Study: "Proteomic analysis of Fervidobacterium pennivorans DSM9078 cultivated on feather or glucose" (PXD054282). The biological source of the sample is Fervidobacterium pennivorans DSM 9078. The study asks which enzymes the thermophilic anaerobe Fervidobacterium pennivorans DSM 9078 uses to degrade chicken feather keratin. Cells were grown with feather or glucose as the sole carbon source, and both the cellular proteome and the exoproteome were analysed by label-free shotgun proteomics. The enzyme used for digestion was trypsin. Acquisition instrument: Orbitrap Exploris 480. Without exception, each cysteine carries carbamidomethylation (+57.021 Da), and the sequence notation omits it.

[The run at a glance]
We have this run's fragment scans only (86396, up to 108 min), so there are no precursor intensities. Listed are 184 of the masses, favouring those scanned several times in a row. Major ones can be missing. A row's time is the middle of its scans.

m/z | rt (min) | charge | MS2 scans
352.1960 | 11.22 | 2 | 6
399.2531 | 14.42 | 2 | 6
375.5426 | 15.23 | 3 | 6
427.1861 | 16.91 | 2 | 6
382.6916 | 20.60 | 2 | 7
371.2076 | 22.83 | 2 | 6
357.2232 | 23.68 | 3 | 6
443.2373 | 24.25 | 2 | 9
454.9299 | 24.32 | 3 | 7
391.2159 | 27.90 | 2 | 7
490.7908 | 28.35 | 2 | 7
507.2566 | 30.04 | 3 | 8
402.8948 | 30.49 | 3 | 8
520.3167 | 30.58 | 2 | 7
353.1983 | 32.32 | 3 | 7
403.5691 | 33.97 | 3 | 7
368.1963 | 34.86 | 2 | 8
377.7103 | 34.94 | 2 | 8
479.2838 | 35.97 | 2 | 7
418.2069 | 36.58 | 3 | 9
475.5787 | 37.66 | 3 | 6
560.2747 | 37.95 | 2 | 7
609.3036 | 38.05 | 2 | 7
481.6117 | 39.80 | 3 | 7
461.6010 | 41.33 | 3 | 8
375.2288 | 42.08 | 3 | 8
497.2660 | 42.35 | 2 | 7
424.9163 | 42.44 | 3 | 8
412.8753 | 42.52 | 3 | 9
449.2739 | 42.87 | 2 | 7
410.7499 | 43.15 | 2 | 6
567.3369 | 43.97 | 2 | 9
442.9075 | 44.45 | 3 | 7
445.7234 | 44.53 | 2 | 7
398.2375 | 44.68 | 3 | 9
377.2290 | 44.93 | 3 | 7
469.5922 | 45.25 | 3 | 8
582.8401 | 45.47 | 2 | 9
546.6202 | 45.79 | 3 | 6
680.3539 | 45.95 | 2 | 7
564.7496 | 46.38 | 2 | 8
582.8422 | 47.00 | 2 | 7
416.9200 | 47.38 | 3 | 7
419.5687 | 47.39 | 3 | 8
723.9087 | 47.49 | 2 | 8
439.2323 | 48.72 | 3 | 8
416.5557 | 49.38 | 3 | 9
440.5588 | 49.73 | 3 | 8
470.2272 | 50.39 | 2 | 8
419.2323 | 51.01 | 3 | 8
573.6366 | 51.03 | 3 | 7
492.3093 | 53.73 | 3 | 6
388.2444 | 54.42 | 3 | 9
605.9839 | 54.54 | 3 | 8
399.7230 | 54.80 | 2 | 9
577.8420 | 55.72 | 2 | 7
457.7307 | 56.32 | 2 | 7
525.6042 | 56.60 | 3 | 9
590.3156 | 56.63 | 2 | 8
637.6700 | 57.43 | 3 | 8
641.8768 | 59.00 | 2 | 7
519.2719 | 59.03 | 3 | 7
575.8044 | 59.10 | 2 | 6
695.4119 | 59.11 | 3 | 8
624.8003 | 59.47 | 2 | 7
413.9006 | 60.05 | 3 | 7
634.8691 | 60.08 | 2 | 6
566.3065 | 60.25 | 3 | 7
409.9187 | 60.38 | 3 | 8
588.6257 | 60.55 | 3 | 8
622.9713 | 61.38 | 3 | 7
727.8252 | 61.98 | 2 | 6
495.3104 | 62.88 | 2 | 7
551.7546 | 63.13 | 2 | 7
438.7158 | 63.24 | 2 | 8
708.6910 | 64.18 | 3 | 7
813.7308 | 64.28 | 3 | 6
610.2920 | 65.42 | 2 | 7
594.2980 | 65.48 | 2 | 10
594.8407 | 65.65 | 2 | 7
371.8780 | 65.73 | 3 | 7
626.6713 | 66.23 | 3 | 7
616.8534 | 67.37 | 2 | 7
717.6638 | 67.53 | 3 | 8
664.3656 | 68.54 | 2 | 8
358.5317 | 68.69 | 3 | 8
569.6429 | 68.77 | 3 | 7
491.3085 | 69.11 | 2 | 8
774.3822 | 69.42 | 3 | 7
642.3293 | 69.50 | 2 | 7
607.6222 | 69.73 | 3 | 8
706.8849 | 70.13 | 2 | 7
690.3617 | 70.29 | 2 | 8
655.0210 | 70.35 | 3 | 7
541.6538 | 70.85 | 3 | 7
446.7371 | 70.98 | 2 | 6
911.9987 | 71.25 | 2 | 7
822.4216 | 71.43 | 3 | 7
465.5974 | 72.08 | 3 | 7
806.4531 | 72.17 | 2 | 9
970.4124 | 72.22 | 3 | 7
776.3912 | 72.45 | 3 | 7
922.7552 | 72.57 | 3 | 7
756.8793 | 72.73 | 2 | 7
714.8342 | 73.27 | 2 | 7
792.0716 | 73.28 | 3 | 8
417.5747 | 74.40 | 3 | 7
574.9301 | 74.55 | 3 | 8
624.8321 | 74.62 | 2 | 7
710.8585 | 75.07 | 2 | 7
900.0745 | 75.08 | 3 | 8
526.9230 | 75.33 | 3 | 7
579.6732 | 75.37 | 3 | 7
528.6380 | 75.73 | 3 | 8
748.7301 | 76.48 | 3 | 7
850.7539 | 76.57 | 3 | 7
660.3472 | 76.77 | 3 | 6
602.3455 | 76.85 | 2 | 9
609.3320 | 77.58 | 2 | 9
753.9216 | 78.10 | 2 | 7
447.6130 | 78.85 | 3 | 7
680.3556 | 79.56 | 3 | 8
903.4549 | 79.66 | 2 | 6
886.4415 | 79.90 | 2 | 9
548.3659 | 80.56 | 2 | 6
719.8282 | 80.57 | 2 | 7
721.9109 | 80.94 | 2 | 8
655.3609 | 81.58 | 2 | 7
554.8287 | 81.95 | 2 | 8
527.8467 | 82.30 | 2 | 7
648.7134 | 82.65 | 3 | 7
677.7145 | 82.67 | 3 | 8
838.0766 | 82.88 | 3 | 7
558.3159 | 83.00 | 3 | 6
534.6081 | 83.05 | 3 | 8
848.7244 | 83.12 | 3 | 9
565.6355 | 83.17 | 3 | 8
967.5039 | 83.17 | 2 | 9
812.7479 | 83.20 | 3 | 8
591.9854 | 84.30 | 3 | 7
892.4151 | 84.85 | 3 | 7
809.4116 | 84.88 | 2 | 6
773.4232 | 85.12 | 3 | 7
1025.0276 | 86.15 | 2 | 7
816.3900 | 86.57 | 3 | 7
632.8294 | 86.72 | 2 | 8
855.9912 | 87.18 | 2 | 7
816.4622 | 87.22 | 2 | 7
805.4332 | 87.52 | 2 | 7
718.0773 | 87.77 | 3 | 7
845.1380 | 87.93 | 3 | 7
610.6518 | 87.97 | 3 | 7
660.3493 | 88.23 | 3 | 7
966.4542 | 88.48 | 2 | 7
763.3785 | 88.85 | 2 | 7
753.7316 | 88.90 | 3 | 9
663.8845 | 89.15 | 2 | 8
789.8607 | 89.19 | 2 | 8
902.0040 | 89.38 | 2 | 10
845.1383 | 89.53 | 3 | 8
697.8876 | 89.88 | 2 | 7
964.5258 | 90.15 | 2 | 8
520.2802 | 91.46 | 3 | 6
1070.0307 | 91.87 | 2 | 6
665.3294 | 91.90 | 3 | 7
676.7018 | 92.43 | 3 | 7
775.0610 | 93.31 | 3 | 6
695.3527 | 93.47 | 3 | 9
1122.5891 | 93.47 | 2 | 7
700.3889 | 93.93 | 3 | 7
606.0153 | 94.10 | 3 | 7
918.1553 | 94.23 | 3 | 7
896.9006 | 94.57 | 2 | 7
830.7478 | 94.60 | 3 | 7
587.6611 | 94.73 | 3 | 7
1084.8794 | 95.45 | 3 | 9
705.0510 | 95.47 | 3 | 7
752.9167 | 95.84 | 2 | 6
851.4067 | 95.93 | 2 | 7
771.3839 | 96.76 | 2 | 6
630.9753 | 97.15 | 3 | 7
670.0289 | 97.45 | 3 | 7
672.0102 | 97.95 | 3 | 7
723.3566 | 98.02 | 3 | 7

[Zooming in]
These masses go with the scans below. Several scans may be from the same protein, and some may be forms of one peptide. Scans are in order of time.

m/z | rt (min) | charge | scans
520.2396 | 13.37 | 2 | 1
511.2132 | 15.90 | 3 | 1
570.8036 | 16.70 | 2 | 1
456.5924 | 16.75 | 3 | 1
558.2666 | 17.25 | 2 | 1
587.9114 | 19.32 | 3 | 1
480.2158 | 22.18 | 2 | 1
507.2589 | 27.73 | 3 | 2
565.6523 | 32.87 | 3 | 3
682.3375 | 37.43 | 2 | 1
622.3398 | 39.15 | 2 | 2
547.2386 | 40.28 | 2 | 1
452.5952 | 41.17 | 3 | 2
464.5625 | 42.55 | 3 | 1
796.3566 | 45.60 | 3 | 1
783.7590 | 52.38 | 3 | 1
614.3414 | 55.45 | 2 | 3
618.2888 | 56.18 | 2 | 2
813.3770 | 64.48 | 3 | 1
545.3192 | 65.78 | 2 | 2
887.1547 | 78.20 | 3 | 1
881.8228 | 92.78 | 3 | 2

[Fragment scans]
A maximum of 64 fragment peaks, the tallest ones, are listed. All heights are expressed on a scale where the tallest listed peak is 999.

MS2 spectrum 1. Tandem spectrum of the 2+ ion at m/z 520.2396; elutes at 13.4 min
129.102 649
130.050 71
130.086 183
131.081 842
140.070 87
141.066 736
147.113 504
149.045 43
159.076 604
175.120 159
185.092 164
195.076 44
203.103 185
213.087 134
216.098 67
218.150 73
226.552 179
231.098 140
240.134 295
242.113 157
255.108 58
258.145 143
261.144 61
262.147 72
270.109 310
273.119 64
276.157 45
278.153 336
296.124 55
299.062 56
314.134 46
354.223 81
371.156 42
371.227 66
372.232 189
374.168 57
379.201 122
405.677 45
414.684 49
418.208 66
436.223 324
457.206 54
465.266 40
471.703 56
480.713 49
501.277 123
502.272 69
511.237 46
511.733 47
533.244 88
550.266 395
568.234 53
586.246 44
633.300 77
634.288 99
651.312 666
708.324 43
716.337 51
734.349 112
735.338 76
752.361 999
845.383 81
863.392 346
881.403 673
Fragment ions: 129.10 y_1-H2O | 130.09 y_1-NH3 | 131.08 a_2 | 141.07 b_2-H2O | 147.11 y_1 | 159.08 b_2 | 185.09 int(TT-H2O) | 203.10 int(TT) | 213.09 int(TE-H2O) | 216.10 int(TN) | 231.10 int(TE) | 255.11 int(TNG-H2O) | 270.11 b_3-H2O | 273.12 int(TNG) | 278.15 y_2 | 371.16 b_4-H2O | 374.17 int(TTNG) | 379.20 y_3 | 418.21 y_4-H2O | 436.22 y_4 | 511.24 precursor-H2O^2 | 511.73 precursor-H2O^2 isotope | 533.24 y_5-NH3 | 550.27 y_5 | 586.25 b_6-H2O | 633.30 y_6-H2O | 634.29 y_6-NH3 | 651.31 y_6 | 734.35 y_7-H2O | 735.34 y_7-NH3 | 752.36 y_7 | 863.39 y_8-H2O | 881.40 y_8
Match: GTETTNGTMK (0.99)
From: Theronine dehydrogenase-like Zn-dependent dehydrogenase (Ferpe_1637, H9UDV2)

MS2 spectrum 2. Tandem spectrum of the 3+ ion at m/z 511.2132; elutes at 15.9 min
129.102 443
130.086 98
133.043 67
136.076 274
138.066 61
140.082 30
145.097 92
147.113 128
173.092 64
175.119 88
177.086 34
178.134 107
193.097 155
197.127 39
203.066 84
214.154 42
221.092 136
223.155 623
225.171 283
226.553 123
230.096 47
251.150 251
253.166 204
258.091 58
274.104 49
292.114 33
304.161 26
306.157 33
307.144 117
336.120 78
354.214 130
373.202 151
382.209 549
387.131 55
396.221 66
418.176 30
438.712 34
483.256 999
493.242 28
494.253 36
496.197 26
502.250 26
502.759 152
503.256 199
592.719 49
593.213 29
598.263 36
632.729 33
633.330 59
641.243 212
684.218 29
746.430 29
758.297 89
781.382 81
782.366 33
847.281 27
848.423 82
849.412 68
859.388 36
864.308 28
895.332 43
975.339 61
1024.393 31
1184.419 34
Fragment ions: 129.10 y_1-H2O | 130.09 y_1-NH3 | 133.04 immonium C(cam) | 136.08 immonium Y | 147.11 y_1 | 223.16 a_2 | 251.15 b_2 | 307.14 y_2 | 387.13 int(PCE) | 418.18 y_3-NH3 | 592.72 y_8^2 | 598.26 y_4 | 632.73 y_9-NH3^2 | 641.24 y_9^2 | 684.22 int(PCEHC) | 758.30 y_5 | 847.28 int(PCEHCY) | 1024.39 y_7 | 1184.42 y_8
Match: HIPCEHCYQCK (0.99)
From: Theronine dehydrogenase-like Zn-dependent dehydrogenase (Ferpe_1637, H9UDV2)

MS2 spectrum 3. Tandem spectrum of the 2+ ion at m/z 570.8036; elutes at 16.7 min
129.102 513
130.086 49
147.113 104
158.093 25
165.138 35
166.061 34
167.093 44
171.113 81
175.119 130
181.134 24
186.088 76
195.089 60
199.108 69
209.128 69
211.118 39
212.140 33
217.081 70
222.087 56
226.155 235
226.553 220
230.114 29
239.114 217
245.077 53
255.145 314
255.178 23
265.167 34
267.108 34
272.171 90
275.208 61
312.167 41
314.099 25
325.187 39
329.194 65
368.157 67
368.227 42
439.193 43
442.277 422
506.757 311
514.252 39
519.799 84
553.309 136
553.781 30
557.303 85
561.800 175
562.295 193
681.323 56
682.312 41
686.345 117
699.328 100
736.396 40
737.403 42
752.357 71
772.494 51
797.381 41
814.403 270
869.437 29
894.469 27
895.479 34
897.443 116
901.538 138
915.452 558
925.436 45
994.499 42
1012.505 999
Fragment ions: 158.09 y_1-NH3 | 171.11 int(LG) | 175.12 y_1 | 199.11 int(PT) | 209.13 b_2-NH3 | 217.08 int(ED-CO) | 226.16 b_2 | 230.11 int(TQ) | 245.08 int(ED) | 255.15 y_2-NH3 | 272.17 y_2 | 312.17 y_3-NH3 | 329.19 y_3 | 442.28 y_4 | 506.76 y_9^2 | 557.30 y_5 | 561.80 precursor-H2O^2 | 562.30 precursor-NH3^2 | 681.32 b_6-H2O | 686.35 y_6 | 699.33 b_6 | 797.38 y_7-NH3 | 814.40 y_7 | 869.44 b_8 | 897.44 y_8-H2O | 915.45 y_8 | 994.50 y_9-H2O | 1012.51 y_9
Match: KPTQEDLGPR (0.99)
From: Theronine dehydrogenase-like Zn-dependent dehydrogenase (Ferpe_1637, H9UDV2)

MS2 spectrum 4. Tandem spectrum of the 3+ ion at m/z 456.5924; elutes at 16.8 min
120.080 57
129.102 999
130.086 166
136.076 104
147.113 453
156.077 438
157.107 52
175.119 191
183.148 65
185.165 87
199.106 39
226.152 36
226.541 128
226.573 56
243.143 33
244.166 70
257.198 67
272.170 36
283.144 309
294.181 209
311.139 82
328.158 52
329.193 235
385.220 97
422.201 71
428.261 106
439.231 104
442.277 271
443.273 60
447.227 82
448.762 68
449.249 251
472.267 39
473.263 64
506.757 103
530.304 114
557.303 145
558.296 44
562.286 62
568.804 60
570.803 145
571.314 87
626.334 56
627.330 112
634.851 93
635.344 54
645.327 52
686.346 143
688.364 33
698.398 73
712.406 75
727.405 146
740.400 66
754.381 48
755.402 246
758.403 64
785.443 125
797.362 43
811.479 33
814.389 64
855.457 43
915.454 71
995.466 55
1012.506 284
Compared with scan 3, the neutral mass is about 227.16 Da heavier. Recurring here: scan 3's y_2, y_3, y_4, y_5, y_6, y_8, y_9 and y_9^2.
Fragment ions: 157.11 y_1-H2O | 175.12 y_1 | 272.17 y_2 | 329.19 y_3 | 442.28 y_4 | 506.76 y_9^2 | 557.30 y_5 | 562.29 y_10-NH3^2 | 570.80 y_10^2 | 626.33 y_11-NH3^2 | 634.85 y_11^2 | 686.35 y_6 | 915.45 y_8 | 1012.51 y_9
Match: VKKPTQEDLGPR (0.99)
From: Theronine dehydrogenase-like Zn-dependent dehydrogenase (Ferpe_1637, H9UDV2)

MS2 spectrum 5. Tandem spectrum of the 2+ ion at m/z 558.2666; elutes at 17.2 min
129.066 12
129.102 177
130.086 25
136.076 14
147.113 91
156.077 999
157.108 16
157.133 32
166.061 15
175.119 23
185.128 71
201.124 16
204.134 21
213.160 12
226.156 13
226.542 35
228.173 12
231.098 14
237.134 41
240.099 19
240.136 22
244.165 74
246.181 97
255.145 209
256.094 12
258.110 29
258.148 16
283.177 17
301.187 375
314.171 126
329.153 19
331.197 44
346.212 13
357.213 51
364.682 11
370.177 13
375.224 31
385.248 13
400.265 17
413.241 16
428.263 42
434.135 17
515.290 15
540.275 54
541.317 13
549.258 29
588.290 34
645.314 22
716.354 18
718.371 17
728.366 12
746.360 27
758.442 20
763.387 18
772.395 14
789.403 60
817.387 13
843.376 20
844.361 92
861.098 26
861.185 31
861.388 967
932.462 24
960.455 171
Fragment ions: 156.08 y_1 | 201.12 int(SI) | 237.13 y_2-H2O | 255.15 y_2 | 364.68 b_7-H2O^2 | 400.27 a_4 | 428.26 b_4 | 434.14 int(CGTD) | 549.26 precursor-H2O^2 | 588.29 b_5 | 645.31 b_6 | 746.36 b_7 | 843.38 b_8-H2O | 844.36 b_8-NH3 | 861.39 b_8 | 932.46 a_9 | 960.46 b_9
Match: RASICGTDVH (0.99)
From: Theronine dehydrogenase-like Zn-dependent dehydrogenase (Ferpe_1637, H9UDV2)

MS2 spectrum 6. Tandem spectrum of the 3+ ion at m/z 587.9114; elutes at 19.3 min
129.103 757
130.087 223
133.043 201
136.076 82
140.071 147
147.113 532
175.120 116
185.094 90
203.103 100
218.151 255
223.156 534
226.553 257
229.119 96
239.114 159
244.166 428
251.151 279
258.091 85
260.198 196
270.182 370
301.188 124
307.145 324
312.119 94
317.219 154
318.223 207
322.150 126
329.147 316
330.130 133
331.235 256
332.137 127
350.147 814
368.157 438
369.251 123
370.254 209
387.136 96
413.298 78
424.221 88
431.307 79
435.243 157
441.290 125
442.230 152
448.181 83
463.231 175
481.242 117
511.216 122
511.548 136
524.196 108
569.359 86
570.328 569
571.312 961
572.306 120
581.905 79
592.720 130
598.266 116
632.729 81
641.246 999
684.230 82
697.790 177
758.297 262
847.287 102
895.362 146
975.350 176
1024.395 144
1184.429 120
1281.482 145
Against scan 2, the neutral mass is about 230.09 Da heavier. Recurring here: scan 2's y_1, y_2, y_4, y_5, y_7, y_8, y_8^2 and y_9^2. Shifted by that mass: that scan's b_2 to 481.24 (b_4 here).
Fragment ions: 129.10 y_1-H2O | 130.09 y_1-NH3 | 133.04 immonium C(cam) | 136.08 immonium Y | 147.11 y_1 | 203.10 a_2 | 307.15 y_2 | 350.15 b_3-H2O | 368.16 b_3 | 387.14 int(PCE) | 448.18 y_6^2 | 463.23 b_4-H2O | 481.24 b_4 | 511.22 y_11^3 | 511.55 y_11^3 isotope | 524.20 int(PCEH) | 581.91 precursor-H2O^3 | 592.72 y_8^2 | 598.27 y_4 | 632.73 y_9-NH3^2 | 641.25 y_9^2 | 697.79 y_10^2 | 758.30 y_5 | 847.29 int(PCEHCY) | 895.36 y_6 | 1024.40 y_7 | 1184.43 y_8 | 1281.48 y_9
Match: ETHIPCEHCYQCK (0.99)
From: Theronine dehydrogenase-like Zn-dependent dehydrogenase (Ferpe_1637, H9UDV2)

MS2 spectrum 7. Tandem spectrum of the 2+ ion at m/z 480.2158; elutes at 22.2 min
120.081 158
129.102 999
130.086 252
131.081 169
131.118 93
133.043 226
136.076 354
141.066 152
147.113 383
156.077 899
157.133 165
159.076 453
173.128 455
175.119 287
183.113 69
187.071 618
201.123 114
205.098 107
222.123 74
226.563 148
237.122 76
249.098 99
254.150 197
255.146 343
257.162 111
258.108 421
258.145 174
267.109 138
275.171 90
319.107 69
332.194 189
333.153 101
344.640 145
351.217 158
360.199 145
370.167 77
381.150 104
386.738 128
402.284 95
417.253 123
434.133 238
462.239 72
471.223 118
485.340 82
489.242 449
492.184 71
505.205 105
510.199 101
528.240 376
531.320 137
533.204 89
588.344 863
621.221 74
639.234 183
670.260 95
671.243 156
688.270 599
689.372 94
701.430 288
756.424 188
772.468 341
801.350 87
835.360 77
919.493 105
Fragment ions: 131.08 a_2 | 133.04 immonium C(cam) | 141.07 b_2-H2O | 156.08 y_1 | 159.08 b_2 | 254.15 b_3-H2O | 255.15 y_2 | 319.11 int(CGT) | 344.64 y_6^2 | 370.17 y_3 | 434.13 int(CGTD) | 471.22 y_4 | 528.24 y_5 | 670.26 y_6-H2O | 688.27 y_6 | 801.35 y_7
Match: ASICGTDVH (0.99)
From: Theronine dehydrogenase-like Zn-dependent dehydrogenase (Ferpe_1637, H9UDV2)

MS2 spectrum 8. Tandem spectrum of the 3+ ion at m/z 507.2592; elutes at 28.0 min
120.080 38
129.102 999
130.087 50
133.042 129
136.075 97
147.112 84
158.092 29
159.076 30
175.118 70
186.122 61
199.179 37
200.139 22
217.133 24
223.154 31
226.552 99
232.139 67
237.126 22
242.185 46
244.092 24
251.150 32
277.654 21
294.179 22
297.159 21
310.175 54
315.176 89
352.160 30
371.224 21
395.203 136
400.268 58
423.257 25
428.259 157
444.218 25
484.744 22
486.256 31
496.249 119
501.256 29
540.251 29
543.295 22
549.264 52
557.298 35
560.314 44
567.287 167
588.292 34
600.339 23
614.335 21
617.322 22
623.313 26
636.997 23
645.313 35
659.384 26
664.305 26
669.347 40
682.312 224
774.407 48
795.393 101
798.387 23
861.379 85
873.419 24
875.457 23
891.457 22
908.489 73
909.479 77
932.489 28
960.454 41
Compared with scan 5, this peptide measures about 404.24 Da heavier. The peaks in common include scan 5's b_4, b_5, b_6, b_8 and b_9. Shifted by that mass: that scan's y_1 to 560.31 (y_4 here), y_2 to 659.38 (y_5 here).
Fragment ions: 129.10 y_1-H2O | 130.09 y_1-NH3 | 133.04 immonium C(cam) | 136.08 immonium Y | 147.11 y_1 | 158.09 b_3^2 | 310.18 y_2 | 315.18 b_3 | 352.16 int(DVH) | 400.27 a_4 | 423.26 y_3 | 428.26 b_4 | 501.26 precursor-H2O^3 | 540.25 b_10-H2O^2 | 543.30 y_4-NH3 | 549.26 b_10^2 | 560.31 y_4 | 588.29 b_5 | 645.31 b_6 | 659.38 y_5 | 774.41 y_6 | 861.38 b_8 | 875.46 y_7 | 932.49 y_8 | 960.45 b_9
Match: RASICGTDVHIYK (0.99)
From: Theronine dehydrogenase-like Zn-dependent dehydrogenase (Ferpe_1637, H9UDV2)

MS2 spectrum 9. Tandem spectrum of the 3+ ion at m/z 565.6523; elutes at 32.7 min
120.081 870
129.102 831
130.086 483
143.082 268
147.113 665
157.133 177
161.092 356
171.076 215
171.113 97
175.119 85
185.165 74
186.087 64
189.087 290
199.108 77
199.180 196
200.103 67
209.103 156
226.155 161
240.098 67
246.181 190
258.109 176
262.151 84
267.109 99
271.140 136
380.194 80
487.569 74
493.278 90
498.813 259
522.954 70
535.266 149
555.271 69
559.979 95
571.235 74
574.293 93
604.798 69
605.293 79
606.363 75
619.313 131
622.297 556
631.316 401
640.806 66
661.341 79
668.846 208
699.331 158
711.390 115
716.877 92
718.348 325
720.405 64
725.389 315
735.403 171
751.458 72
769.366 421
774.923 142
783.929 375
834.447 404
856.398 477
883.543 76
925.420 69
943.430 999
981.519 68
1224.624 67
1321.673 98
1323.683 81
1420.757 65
Compared with scan 3, this peptide measures about 554.34 Da heavier. Recurring here: that scan's b_2 and b_6. Moved by the same mass, divided by the ion's charge: that scan's y_3 to 883.54 (y_8 here), y_9^2 to 783.93 (y_14^2 here).
Fragment ions: 129.10 y_1-H2O | 130.09 y_1-NH3 | 147.11 y_1 | 226.16 b_2 | 246.18 y_2 | 498.81 y_9^2 | 522.95 y_14^3 | 559.98 precursor-NH3^3 | 571.24 int(PTQED) | 619.31 b_11^2 | 668.85 b_12^2 | 699.33 b_6 | 716.88 b_13-NH3^2 | 725.39 b_13^2 | 735.40 y_13^2 | 774.92 b_14^2 | 783.93 y_14^2 | 883.54 y_8
Match: KPTQEDLGPRDVLVK (0.99)
From: Theronine dehydrogenase-like Zn-dependent dehydrogenase (Ferpe_1637, H9UDV2)
Probably co-isolated: STSSFSCLSR (2+), giving 175.12 y_1 | 189.09 b_2 | 262.15 y_2 | 535.27 y_4 | 622.30 y_5 | 769.37 y_6 | 856.40 y_7 | 943.43 y_8

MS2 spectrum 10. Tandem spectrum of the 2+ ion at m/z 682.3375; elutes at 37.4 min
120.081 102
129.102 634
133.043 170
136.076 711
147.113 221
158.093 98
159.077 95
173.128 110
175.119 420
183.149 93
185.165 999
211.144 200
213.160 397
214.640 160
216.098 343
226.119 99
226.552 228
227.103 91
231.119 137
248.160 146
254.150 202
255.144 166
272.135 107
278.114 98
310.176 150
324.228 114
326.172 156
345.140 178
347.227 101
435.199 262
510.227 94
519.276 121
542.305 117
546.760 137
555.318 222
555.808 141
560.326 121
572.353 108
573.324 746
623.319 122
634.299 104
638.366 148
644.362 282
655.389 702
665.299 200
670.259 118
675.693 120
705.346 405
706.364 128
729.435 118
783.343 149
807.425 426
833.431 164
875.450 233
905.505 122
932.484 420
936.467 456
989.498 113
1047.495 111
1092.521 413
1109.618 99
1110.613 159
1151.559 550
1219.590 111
Against scan 8, the neutral mass is about 156.10 Da lighter. Recurring here: that scan's y_1, y_2 and y_8. Shifted by that mass: scan 8's b_3 to 159.08 (b_2 here).
Fragment ions: 129.10 y_1-H2O | 133.04 immonium C(cam) | 136.08 immonium Y | 147.11 y_1 | 159.08 b_2 | 254.15 b_3-H2O | 310.18 y_2 | 542.31 y_4-H2O | 546.76 y_9^2 | 932.48 y_8 | 1092.52 y_9
Match: ASICGTDVHIYK (0.99)
From: Theronine dehydrogenase-like Zn-dependent dehydrogenase (Ferpe_1637, H9UDV2)
Probably co-isolated: IVSQEYAPEVTK (2+), giving 213.16 b_2 | 248.16 y_2 | 347.23 y_3 | 573.32 y_5 | 644.36 y_6 | 807.43 y_7 | 936.47 y_8 | 1151.56 y_10

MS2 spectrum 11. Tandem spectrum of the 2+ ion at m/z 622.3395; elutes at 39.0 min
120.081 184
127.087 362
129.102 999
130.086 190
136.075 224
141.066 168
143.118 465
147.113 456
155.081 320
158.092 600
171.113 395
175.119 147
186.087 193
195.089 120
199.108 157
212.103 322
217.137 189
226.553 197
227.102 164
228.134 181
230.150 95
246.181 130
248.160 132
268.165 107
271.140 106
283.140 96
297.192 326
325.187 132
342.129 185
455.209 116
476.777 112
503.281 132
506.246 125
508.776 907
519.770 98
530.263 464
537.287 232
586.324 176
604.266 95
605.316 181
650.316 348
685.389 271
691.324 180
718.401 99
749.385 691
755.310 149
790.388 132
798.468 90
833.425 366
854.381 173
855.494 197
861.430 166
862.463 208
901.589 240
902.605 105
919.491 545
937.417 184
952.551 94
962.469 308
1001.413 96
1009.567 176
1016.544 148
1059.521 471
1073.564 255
Fragment ions: 129.10 y_1-H2O | 130.09 y_1-NH3 | 143.12 a_2 | 147.11 y_1 | 171.11 b_2 | 212.10 int(GPG) | 228.13 b_3 | 246.18 y_2 | 268.17 int(PGL) | 297.19 a_4 | 325.19 b_4 | 476.78 y_9-CH4SO^2 | 503.28 y_4 | 508.78 y_9^2 | 537.29 y_10^2 | 650.32 y_5 | 685.39 y_6-CH4SO | 749.39 y_6 | 798.47 y_7-CH4SO | 855.49 y_8-CH4SO | 862.46 y_7 | 919.49 y_8 | 952.55 y_9-CH4SO | 1009.57 y_10-CH4SO | 1016.54 y_9 | 1073.56 y_10
Match: VAGPGLVM[Oxidation]EQVK (0.99)
From: Theronine dehydrogenase-like Zn-dependent dehydrogenase (Ferpe_1637, H9UDV2)
Probably co-isolated: NAPEDIVEETK (2+), giving 186.09 b_2 | 248.16 y_2 | 283.14 b_3 | 506.25 y_4 | 605.32 y_5 | 718.40 y_6 | 833.43 y_7 | 962.47 y_8 | 1059.52 y_9

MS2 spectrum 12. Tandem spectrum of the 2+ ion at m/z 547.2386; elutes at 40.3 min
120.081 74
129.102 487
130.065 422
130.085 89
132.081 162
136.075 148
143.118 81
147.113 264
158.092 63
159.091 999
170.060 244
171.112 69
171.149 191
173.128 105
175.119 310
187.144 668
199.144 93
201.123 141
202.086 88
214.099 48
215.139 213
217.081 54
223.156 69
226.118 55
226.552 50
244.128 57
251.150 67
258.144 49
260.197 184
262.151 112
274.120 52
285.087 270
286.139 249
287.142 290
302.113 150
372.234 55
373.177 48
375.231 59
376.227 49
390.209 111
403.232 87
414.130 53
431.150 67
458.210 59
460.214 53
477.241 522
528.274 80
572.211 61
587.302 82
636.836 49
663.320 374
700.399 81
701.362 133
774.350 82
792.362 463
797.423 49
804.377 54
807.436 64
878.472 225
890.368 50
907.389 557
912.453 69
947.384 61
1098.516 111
Fragment ions: 158.09 y_1-NH3 | 159.09 immonium W | 175.12 y_1 | 262.15 y_2 | 274.12 a_2 | 302.11 b_2 | 390.21 y_3 | 460.21 y_4-NH3 | 477.24 y_4 | 663.32 y_5 | 774.35 y_6-H2O | 792.36 y_6 | 890.37 y_7-NH3 | 907.39 y_7
Match: WDEWSQSR (0.99)
From: Theronine dehydrogenase-like Zn-dependent dehydrogenase (Ferpe_1637, H9UDV2)

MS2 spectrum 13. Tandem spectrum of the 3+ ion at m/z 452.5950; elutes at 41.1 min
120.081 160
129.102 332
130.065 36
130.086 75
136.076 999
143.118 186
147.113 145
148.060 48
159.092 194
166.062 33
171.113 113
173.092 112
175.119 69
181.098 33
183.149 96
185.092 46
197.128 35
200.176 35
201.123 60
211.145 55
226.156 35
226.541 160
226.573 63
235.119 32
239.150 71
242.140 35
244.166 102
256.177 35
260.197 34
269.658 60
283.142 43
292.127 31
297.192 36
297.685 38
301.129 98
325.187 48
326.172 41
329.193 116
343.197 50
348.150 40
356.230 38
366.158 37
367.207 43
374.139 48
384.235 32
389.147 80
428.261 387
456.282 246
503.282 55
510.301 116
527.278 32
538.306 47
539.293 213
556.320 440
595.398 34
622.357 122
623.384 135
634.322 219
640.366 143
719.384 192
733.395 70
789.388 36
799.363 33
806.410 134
Fragment ions: 129.10 y_1-H2O | 130.09 y_1-NH3 | 147.11 y_1 | 200.18 a_2 | 211.15 b_2-NH3 | 356.23 b_4 | 503.28 y_4 | 510.30 b_6 | 623.38 b_7 | 634.32 y_5 | 733.40 y_6
Match: KVAGPGLVMEQVK (0.90)
From: Theronine dehydrogenase-like Zn-dependent dehydrogenase (Ferpe_1637, H9UDV2)

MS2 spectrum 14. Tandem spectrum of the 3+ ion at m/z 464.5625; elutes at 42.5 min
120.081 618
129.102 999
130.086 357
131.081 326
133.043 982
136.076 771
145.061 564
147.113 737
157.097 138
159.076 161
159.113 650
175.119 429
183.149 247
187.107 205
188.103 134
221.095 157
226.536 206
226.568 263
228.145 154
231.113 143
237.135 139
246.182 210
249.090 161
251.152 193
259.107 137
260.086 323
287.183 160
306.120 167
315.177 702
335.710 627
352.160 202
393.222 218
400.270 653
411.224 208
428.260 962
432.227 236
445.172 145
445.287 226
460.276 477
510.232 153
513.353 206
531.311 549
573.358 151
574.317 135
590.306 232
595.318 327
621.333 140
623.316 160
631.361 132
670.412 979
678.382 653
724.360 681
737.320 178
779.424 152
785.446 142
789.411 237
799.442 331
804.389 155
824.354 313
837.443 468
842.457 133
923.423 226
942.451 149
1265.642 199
Compared with scan 8, this peptide measures about 128.09 Da lighter. Shared peaks include that scan's b_3 and b_4. Moved by the same mass: that scan's y_4 to 432.23 (y_3 here), y_8 to 804.39 (y_7 here).
Fragment ions: 133.04 immonium C(cam) | 136.08 immonium Y | 228.15 b_2 | 287.18 a_3 | 315.18 b_3 | 400.27 a_4 | 428.26 b_4 | 432.23 y_3 | 804.39 y_7 | 942.45 b_9-H2O
Match: RASICGTDVHIY (0.70)
From: Theronine dehydrogenase-like Zn-dependent dehydrogenase (Ferpe_1637, H9UDV2), if the peptide is right

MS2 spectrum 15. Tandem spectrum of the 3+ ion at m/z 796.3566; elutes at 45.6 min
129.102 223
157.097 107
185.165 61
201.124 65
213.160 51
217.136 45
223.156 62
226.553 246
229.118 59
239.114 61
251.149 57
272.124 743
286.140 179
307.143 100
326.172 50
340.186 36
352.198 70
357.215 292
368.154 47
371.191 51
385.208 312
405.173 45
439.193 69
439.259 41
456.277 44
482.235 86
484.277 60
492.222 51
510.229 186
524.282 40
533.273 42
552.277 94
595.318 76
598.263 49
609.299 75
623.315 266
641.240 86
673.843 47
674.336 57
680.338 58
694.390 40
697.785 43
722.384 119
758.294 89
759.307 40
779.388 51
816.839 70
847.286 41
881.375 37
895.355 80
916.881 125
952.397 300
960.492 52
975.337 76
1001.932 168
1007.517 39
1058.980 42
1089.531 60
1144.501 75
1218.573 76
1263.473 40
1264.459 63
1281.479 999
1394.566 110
Relative to scan 6, the neutral mass is about 625.34 Da heavier. Shared peaks include scan 6's y_2, y_4, y_5, y_6, y_9, y_9^2 and y_10^2.
Fragment ions: 129.10 a_2 | 157.10 b_2 | 185.17 int(LV-CO) | 201.12 int(DL-CO) | 213.16 int(LV) | 223.16 int(HI-CO) | 229.12 int(DL) | 239.11 int(TH) | 251.15 int(HI) | 272.12 b_3 | 286.14 int(GDL) | 307.14 y_2 | 352.20 int(THI) | 357.22 a_4 | 368.15 int(ETH) | 371.19 int(VAAE) | 385.21 b_4 | 439.19 int(AETH) | 484.28 b_5 | 598.26 y_4 | 641.24 y_9^2 | 697.79 y_10^2 | 758.29 y_5 | 816.84 y_12^2 | 847.29 int(PCEHCY) | 895.36 y_6 | 916.88 y_14^2 | 952.40 y_15^2 | 1001.93 y_16^2 | 1144.50 y_19^2 | 1263.47 y_9-H2O | 1264.46 y_9-NH3 | 1281.48 y_9 | 1394.57 y_10
Match: VGDLVAAETHIPCEHCYQCK (0.99)
From: Theronine dehydrogenase-like Zn-dependent dehydrogenase (Ferpe_1637, H9UDV2)

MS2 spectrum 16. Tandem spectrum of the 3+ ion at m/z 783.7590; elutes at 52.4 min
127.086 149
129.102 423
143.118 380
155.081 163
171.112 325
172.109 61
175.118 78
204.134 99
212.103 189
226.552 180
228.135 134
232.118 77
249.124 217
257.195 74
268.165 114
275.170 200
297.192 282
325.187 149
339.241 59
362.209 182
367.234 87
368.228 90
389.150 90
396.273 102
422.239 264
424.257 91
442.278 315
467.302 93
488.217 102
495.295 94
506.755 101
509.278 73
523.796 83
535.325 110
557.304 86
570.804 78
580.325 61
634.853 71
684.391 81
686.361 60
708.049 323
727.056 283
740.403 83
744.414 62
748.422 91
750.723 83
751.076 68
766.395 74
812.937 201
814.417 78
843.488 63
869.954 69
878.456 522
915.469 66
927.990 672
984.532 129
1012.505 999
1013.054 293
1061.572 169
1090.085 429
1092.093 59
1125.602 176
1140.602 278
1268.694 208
Against scan 4, the neutral mass is about 981.50 Da heavier. The peaks in common include scan 4's y_1, y_4, y_5, y_9, y_9^2, y_10^2 and y_11^2.
Fragment ions: 127.09 int(GP-CO) | 143.12 a_2 | 155.08 int(GP) | 171.11 b_2 | 175.12 y_1 | 212.10 int(GPG) | 228.14 b_3 | 268.17 int(PGL) | 297.19 a_4 | 325.19 b_4 | 367.23 int(PGLV) | 389.15 int(MEQ) | 442.28 y_4 | 467.30 a_6 | 488.22 int(VMEQ) | 495.30 b_6 | 506.76 y_9^2 | 557.30 y_5 | 570.80 y_10^2 | 634.85 y_11^2 | 684.39 y_12^2 | 708.05 y_19^3 | 727.06 y_20^3 | 748.42 y_13^2 | 812.94 y_14^2 | 814.42 y_7 | 869.95 y_15-NH3^2 | 878.46 y_15^2 | 927.99 y_16^2 | 984.53 y_17^2 | 1012.51 y_9 | 1013.05 y_18^2 | 1061.57 y_19^2 | 1090.09 y_20^2 | 1125.60 y_21^2 | 1140.60 y_10 | 1268.69 y_11
Match: VAGPGLVMEQVKKPTQEDLGPR (0.99)
From: Theronine dehydrogenase-like Zn-dependent dehydrogenase (Ferpe_1637, H9UDV2)

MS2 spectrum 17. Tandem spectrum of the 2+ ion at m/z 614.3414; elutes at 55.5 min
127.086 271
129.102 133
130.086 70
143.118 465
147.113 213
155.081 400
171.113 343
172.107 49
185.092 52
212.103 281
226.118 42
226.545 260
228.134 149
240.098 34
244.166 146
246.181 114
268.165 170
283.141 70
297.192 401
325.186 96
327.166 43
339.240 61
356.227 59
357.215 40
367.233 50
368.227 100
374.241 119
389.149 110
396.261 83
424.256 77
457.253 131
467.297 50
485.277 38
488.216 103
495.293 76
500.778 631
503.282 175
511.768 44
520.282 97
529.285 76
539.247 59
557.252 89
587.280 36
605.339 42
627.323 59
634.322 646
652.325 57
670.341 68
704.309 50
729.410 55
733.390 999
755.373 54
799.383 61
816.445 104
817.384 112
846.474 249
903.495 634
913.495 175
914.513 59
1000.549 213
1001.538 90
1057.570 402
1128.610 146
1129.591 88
Against scan 11, the neutral mass is about 16.00 Da lighter. Recurring here: that scan's b_2, b_3, b_4, y_1, y_2 and y_4. Shifted by that mass: scan 11's y_5 to 634.32, y_6 to 733.39, y_7 to 846.47, y_8 to 903.50, y_9 to 1000.55.
Fragment ions: 127.09 int(GP-CO) | 129.10 y_1-H2O | 130.09 y_1-NH3 | 143.12 a_2 | 147.11 y_1 | 155.08 int(GP) | 171.11 b_2 | 212.10 int(GPG) | 226.12 int(AGP) | 228.13 b_3 | 246.18 y_2 | 268.17 int(PGL) | 283.14 int(AGPG) | 297.19 a_4 | 325.19 b_4 | 356.23 y_3-H2O | 357.22 y_3-NH3 | 367.23 int(PGLV) | 374.24 y_3 | 389.15 int(MEQ) | 467.30 a_6 | 488.22 int(VMEQ) | 495.29 b_6 | 500.78 y_9^2 | 503.28 y_4 | 520.28 y_10-H2O^2 | 529.29 y_10^2 | 605.34 precursor-H2O^2 | 634.32 y_5 | 733.39 y_6 | 846.47 y_7 | 903.50 y_8 | 1000.55 y_9 | 1057.57 y_10 | 1128.61 y_11
Match: VAGPGLVMEQVK (0.99)
From: Theronine dehydrogenase-like Zn-dependent dehydrogenase (Ferpe_1637, H9UDV2)

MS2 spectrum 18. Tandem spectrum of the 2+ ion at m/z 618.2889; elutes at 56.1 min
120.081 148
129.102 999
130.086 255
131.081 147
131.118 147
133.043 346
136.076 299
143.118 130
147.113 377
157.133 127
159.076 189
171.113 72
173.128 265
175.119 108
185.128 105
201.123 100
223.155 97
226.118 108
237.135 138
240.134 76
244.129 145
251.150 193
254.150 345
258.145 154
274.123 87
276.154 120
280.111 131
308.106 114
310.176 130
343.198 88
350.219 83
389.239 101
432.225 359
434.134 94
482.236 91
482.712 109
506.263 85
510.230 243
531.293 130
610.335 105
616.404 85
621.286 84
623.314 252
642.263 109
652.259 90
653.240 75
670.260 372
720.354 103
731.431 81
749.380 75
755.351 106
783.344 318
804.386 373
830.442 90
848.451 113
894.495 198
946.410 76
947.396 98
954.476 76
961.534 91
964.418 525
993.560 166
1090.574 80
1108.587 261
Against scan 10, this peptide measures about 128.10 Da lighter. Shared peaks include that scan's b_2. Moved by the same mass, divided by the ion's charge: scan 10's y_8 to 804.39 (y_7 here), y_9 to 964.42 (y_8 here), y_9^2 to 482.71 (y_8^2 here).
Fragment ions: 131.08 a_2 | 133.04 immonium C(cam) | 136.08 immonium Y | 159.08 b_2 | 254.15 b_3-H2O | 350.22 int(VHI) | 432.23 y_3 | 434.13 int(CGTD) | 482.71 y_8^2 | 531.29 y_4 | 804.39 y_7 | 946.41 y_8-H2O | 964.42 y_8
Match: ASICGTDVHIY (0.99)
From: Theronine dehydrogenase-like Zn-dependent dehydrogenase (Ferpe_1637, H9UDV2)

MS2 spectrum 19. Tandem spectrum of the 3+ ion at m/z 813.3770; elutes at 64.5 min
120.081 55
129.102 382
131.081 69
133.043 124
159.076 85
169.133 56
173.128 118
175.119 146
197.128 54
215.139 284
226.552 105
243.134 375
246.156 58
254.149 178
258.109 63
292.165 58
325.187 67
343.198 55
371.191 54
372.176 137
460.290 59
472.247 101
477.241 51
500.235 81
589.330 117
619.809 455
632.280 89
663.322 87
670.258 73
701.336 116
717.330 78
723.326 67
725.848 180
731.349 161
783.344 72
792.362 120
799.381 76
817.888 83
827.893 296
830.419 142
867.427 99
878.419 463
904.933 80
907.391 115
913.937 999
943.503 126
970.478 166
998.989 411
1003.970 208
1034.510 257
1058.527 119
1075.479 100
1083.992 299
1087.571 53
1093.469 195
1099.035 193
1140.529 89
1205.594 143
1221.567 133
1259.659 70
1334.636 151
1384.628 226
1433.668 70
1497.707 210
Relative to scan 10, the neutral mass is about 1074.45 Da heavier. Recurring here: that scan's b_2. Moved by the same mass, divided by the ion's charge: that scan's y_1 to 1221.57 (y_9 here), y_2 to 1384.63 (y_10 here), y_9^2 to 1083.99 (y_17^2 here).
Fragment ions: 131.08 a_2 | 133.04 immonium C(cam) | 159.08 b_2 | 175.12 y_1 | 254.15 b_3-H2O | 477.24 y_4 | 663.32 y_5 | 792.36 y_6 | 817.89 y_12^2 | 867.43 y_13^2 | 907.39 y_7 | 1003.97 y_16^2 | 1083.99 y_17^2 | 1093.47 y_8 | 1140.53 y_18^2 | 1221.57 y_9 | 1384.63 y_10 | 1497.71 y_11
Match: ASICGTDVHIYKWDEWSQSR (0.99)
From: Theronine dehydrogenase-like Zn-dependent dehydrogenase (Ferpe_1637, H9UDV2)
Probably co-isolated: LEEAGIATGFPDGTYRGDEAITR (3+), giving 243.13 b_2 | 372.18 b_3 | 460.29 y_4 | 500.24 b_5 | 589.33 y_5

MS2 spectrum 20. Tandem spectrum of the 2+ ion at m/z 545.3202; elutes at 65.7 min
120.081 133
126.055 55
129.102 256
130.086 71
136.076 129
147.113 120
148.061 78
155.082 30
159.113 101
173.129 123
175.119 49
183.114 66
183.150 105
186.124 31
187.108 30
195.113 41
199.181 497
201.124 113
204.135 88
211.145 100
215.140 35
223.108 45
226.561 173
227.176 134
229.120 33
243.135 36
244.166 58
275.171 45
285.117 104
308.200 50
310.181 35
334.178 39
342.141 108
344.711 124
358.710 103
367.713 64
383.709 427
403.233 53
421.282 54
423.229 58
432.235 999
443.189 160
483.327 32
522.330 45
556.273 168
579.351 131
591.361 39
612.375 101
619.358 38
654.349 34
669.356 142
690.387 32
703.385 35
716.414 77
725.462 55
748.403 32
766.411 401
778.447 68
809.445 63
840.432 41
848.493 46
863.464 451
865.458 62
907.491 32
Fragment ions: 148.06 y_1 | 183.15 int(IP-CO) | 195.11 int(PP) | 199.18 a_2 | 211.15 int(IP) | 215.14 int(IT) | 227.18 b_2 | 285.12 y_2 | 308.20 int(IPP) | 342.14 y_3 | 383.71 y_7^2 | 421.28 b_4 | 423.23 y_8-H2O^2 | 432.24 y_8^2 | 443.19 y_4 | 522.33 int(PPLIT) | 556.27 y_5 | 579.35 int(PPLITG) | 619.36 int(PLITGH) | 669.36 y_6 | 748.40 y_7-H2O | 766.41 y_7 | 863.46 y_8
Match: IIPPLITGHE (0.99)
From: Theronine dehydrogenase-like Zn-dependent dehydrogenase (Ferpe_1637, H9UDV2)

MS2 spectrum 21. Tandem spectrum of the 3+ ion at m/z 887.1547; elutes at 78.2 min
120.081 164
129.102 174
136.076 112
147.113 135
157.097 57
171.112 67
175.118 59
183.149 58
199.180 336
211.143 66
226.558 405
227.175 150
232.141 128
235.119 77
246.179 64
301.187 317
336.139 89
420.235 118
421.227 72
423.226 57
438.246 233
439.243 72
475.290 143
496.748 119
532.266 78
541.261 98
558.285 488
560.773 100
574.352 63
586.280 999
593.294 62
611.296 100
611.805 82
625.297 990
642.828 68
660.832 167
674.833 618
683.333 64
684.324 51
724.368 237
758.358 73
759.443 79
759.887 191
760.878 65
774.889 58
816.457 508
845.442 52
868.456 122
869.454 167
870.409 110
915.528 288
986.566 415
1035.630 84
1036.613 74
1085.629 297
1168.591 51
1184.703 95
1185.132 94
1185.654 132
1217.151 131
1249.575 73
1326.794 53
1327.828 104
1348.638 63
Fragment ions: 129.10 y_1-H2O | 147.11 y_1 | 199.18 a_2 | 227.18 b_2 | 246.18 y_2 | 475.29 y_4 | 574.35 y_5 | 759.44 y_7 | 816.46 y_8 | 915.53 y_9 | 986.57 y_10 | 1085.63 y_11 | 1184.70 y_12 | 1217.15 y_24^2
Match: IIPPLITGHEM[Oxidation]AGEVVAVGNAVTQVK (0.90)
From: Theronine dehydrogenase-like Zn-dependent dehydrogenase (Ferpe_1637, H9UDV2)

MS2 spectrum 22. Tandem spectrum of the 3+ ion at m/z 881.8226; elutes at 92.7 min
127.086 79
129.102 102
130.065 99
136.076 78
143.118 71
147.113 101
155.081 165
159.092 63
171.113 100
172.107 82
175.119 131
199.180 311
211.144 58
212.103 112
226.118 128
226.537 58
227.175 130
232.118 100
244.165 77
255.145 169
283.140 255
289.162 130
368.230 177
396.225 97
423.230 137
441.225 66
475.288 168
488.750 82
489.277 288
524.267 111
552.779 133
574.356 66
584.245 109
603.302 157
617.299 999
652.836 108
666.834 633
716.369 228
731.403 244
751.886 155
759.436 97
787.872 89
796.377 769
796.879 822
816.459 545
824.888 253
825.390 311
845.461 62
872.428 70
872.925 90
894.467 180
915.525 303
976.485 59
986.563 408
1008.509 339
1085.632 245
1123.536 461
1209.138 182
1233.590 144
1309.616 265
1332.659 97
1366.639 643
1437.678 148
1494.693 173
Against scan 21, this peptide measures about 16.00 Da lighter. Shared peaks include scan 21's y_1, y_4, y_5, y_7, y_8, y_9, y_10 and y_11. Moved by the same mass, divided by the ion's charge: that scan's y_24^2 to 1209.14.
Fragment ions: 129.10 y_1-H2O | 147.11 y_1 | 199.18 a_2 | 227.18 b_2 | 475.29 y_4 | 574.36 y_5 | 759.44 y_7 | 816.46 y_8 | 915.53 y_9 | 986.56 y_10 | 1085.63 y_11 | 1209.14 y_24^2
Match: IIPPLITGHEMAGEVVAVGNAVTQVK (0.90)
From: Theronine dehydrogenase-like Zn-dependent dehydrogenase (Ferpe_1637, H9UDV2)

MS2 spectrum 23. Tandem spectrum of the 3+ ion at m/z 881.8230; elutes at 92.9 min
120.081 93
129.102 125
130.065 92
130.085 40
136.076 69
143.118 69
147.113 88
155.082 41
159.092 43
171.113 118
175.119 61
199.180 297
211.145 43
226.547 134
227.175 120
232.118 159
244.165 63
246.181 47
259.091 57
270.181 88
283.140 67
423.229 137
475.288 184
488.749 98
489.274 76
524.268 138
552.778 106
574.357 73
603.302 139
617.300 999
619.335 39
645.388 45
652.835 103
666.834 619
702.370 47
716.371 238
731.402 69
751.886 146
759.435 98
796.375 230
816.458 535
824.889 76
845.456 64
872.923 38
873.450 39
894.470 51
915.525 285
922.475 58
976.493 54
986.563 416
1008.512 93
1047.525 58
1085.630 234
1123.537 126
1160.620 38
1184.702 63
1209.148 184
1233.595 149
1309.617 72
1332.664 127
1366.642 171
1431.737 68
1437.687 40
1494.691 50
Same precursor as scan 22 and at about the same time. Recurring here: that scan's y_4, y_5, y_7, y_8, y_9, y_10, y_11 and y_24^2.
Fragment ions: 129.10 y_1-H2O | 130.09 y_1-NH3 | 147.11 y_1 | 199.18 a_2 | 227.18 b_2 | 246.18 y_2 | 270.18 int(VVA) | 475.29 y_4 | 574.36 y_5 | 645.39 y_6 | 759.44 y_7 | 816.46 y_8 | 915.53 y_9 | 986.56 y_10 | 1085.63 y_11 | 1160.62 y_23^2 | 1184.70 y_12 | 1209.15 y_24^2
Match: IIPPLITGHEMAGEVVAVGNAVTQVK (0.99)
From: Theronine dehydrogenase-like Zn-dependent dehydrogenase (Ferpe_1637, H9UDV2)

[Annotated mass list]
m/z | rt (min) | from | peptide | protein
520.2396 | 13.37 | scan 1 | GTETTNGTMK | Theronine dehydrogenase-like Zn-dependent dehydrogenase (H9UDV2)
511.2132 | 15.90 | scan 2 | HIPCEHCYQCK | Theronine dehydrogenase-like Zn-dependent dehydrogenase (H9UDV2)
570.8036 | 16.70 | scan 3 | KPTQEDLGPR | Theronine dehydrogenase-like Zn-dependent dehydrogenase (H9UDV2)
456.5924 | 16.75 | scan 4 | VKKPTQEDLGPR | Theronine dehydrogenase-like Zn-dependent dehydrogenase (H9UDV2)
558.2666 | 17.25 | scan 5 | RASICGTDVH | Theronine dehydrogenase-like Zn-dependent dehydrogenase (H9UDV2)
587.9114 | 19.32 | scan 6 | ETHIPCEHCYQCK | Theronine dehydrogenase-like Zn-dependent dehydrogenase (H9UDV2)
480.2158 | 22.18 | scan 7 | ASICGTDVH | Theronine dehydrogenase-like Zn-dependent dehydrogenase (H9UDV2)
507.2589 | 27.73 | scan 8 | RASICGTDVHIYK | Theronine dehydrogenase-like Zn-dependent dehydrogenase (H9UDV2)
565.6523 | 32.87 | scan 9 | KPTQEDLGPRDVLVK | Theronine dehydrogenase-like Zn-dependent dehydrogenase (H9UDV2)
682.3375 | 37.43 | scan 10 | ASICGTDVHIYK | Theronine dehydrogenase-like Zn-dependent dehydrogenase (H9UDV2)
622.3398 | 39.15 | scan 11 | VAGPGLVM[Oxidation]EQVK | Theronine dehydrogenase-like Zn-dependent dehydrogenase (H9UDV2)
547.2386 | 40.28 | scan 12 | WDEWSQSR | Theronine dehydrogenase-like Zn-dependent dehydrogenase (H9UDV2)
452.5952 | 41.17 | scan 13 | KVAGPGLVMEQVK | Theronine dehydrogenase-like Zn-dependent dehydrogenase (H9UDV2)
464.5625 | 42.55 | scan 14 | RASICGTDVHIY (uncertain) | Theronine dehydrogenase-like Zn-dependent dehydrogenase (H9UDV2), if the peptide is right
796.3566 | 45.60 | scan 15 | VGDLVAAETHIPCEHCYQCK | Theronine dehydrogenase-like Zn-dependent dehydrogenase (H9UDV2)
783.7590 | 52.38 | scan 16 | VAGPGLVMEQVKKPTQEDLGPR | Theronine dehydrogenase-like Zn-dependent dehydrogenase (H9UDV2)
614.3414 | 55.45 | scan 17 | VAGPGLVMEQVK | Theronine dehydrogenase-like Zn-dependent dehydrogenase (H9UDV2)
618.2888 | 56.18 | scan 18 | ASICGTDVHIY | Theronine dehydrogenase-like Zn-dependent dehydrogenase (H9UDV2)
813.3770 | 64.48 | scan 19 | ASICGTDVHIYKWDEWSQSR | Theronine dehydrogenase-like Zn-dependent dehydrogenase (H9UDV2)
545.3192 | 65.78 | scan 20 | IIPPLITGHE | Theronine dehydrogenase-like Zn-dependent dehydrogenase (H9UDV2)
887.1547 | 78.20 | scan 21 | IIPPLITGHEM[Oxidation]AGEVVAVGNAVTQVK | Theronine dehydrogenase-like Zn-dependent dehydrogenase (H9UDV2)
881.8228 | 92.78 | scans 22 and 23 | IIPPLITGHEMAGEVVAVGNAVTQVK | Theronine dehydrogenase-like Zn-dependent dehydrogenase (H9UDV2)

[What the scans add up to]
- Scans 1, 2, 3, 4, 5, 6, 7, 8, 9, 10, 11, 12, 13, 15, 16, 17, 18, 19, 20, 21, 22 and 23: 19 peptides of Theronine dehydrogenase-like Zn-dependent dehydrogenase (Ferpe_1637, H9UDV2). These scans cover residues 2-11, 16-43 and 46-112 of its 354 residues. Scan 14 may belong here too.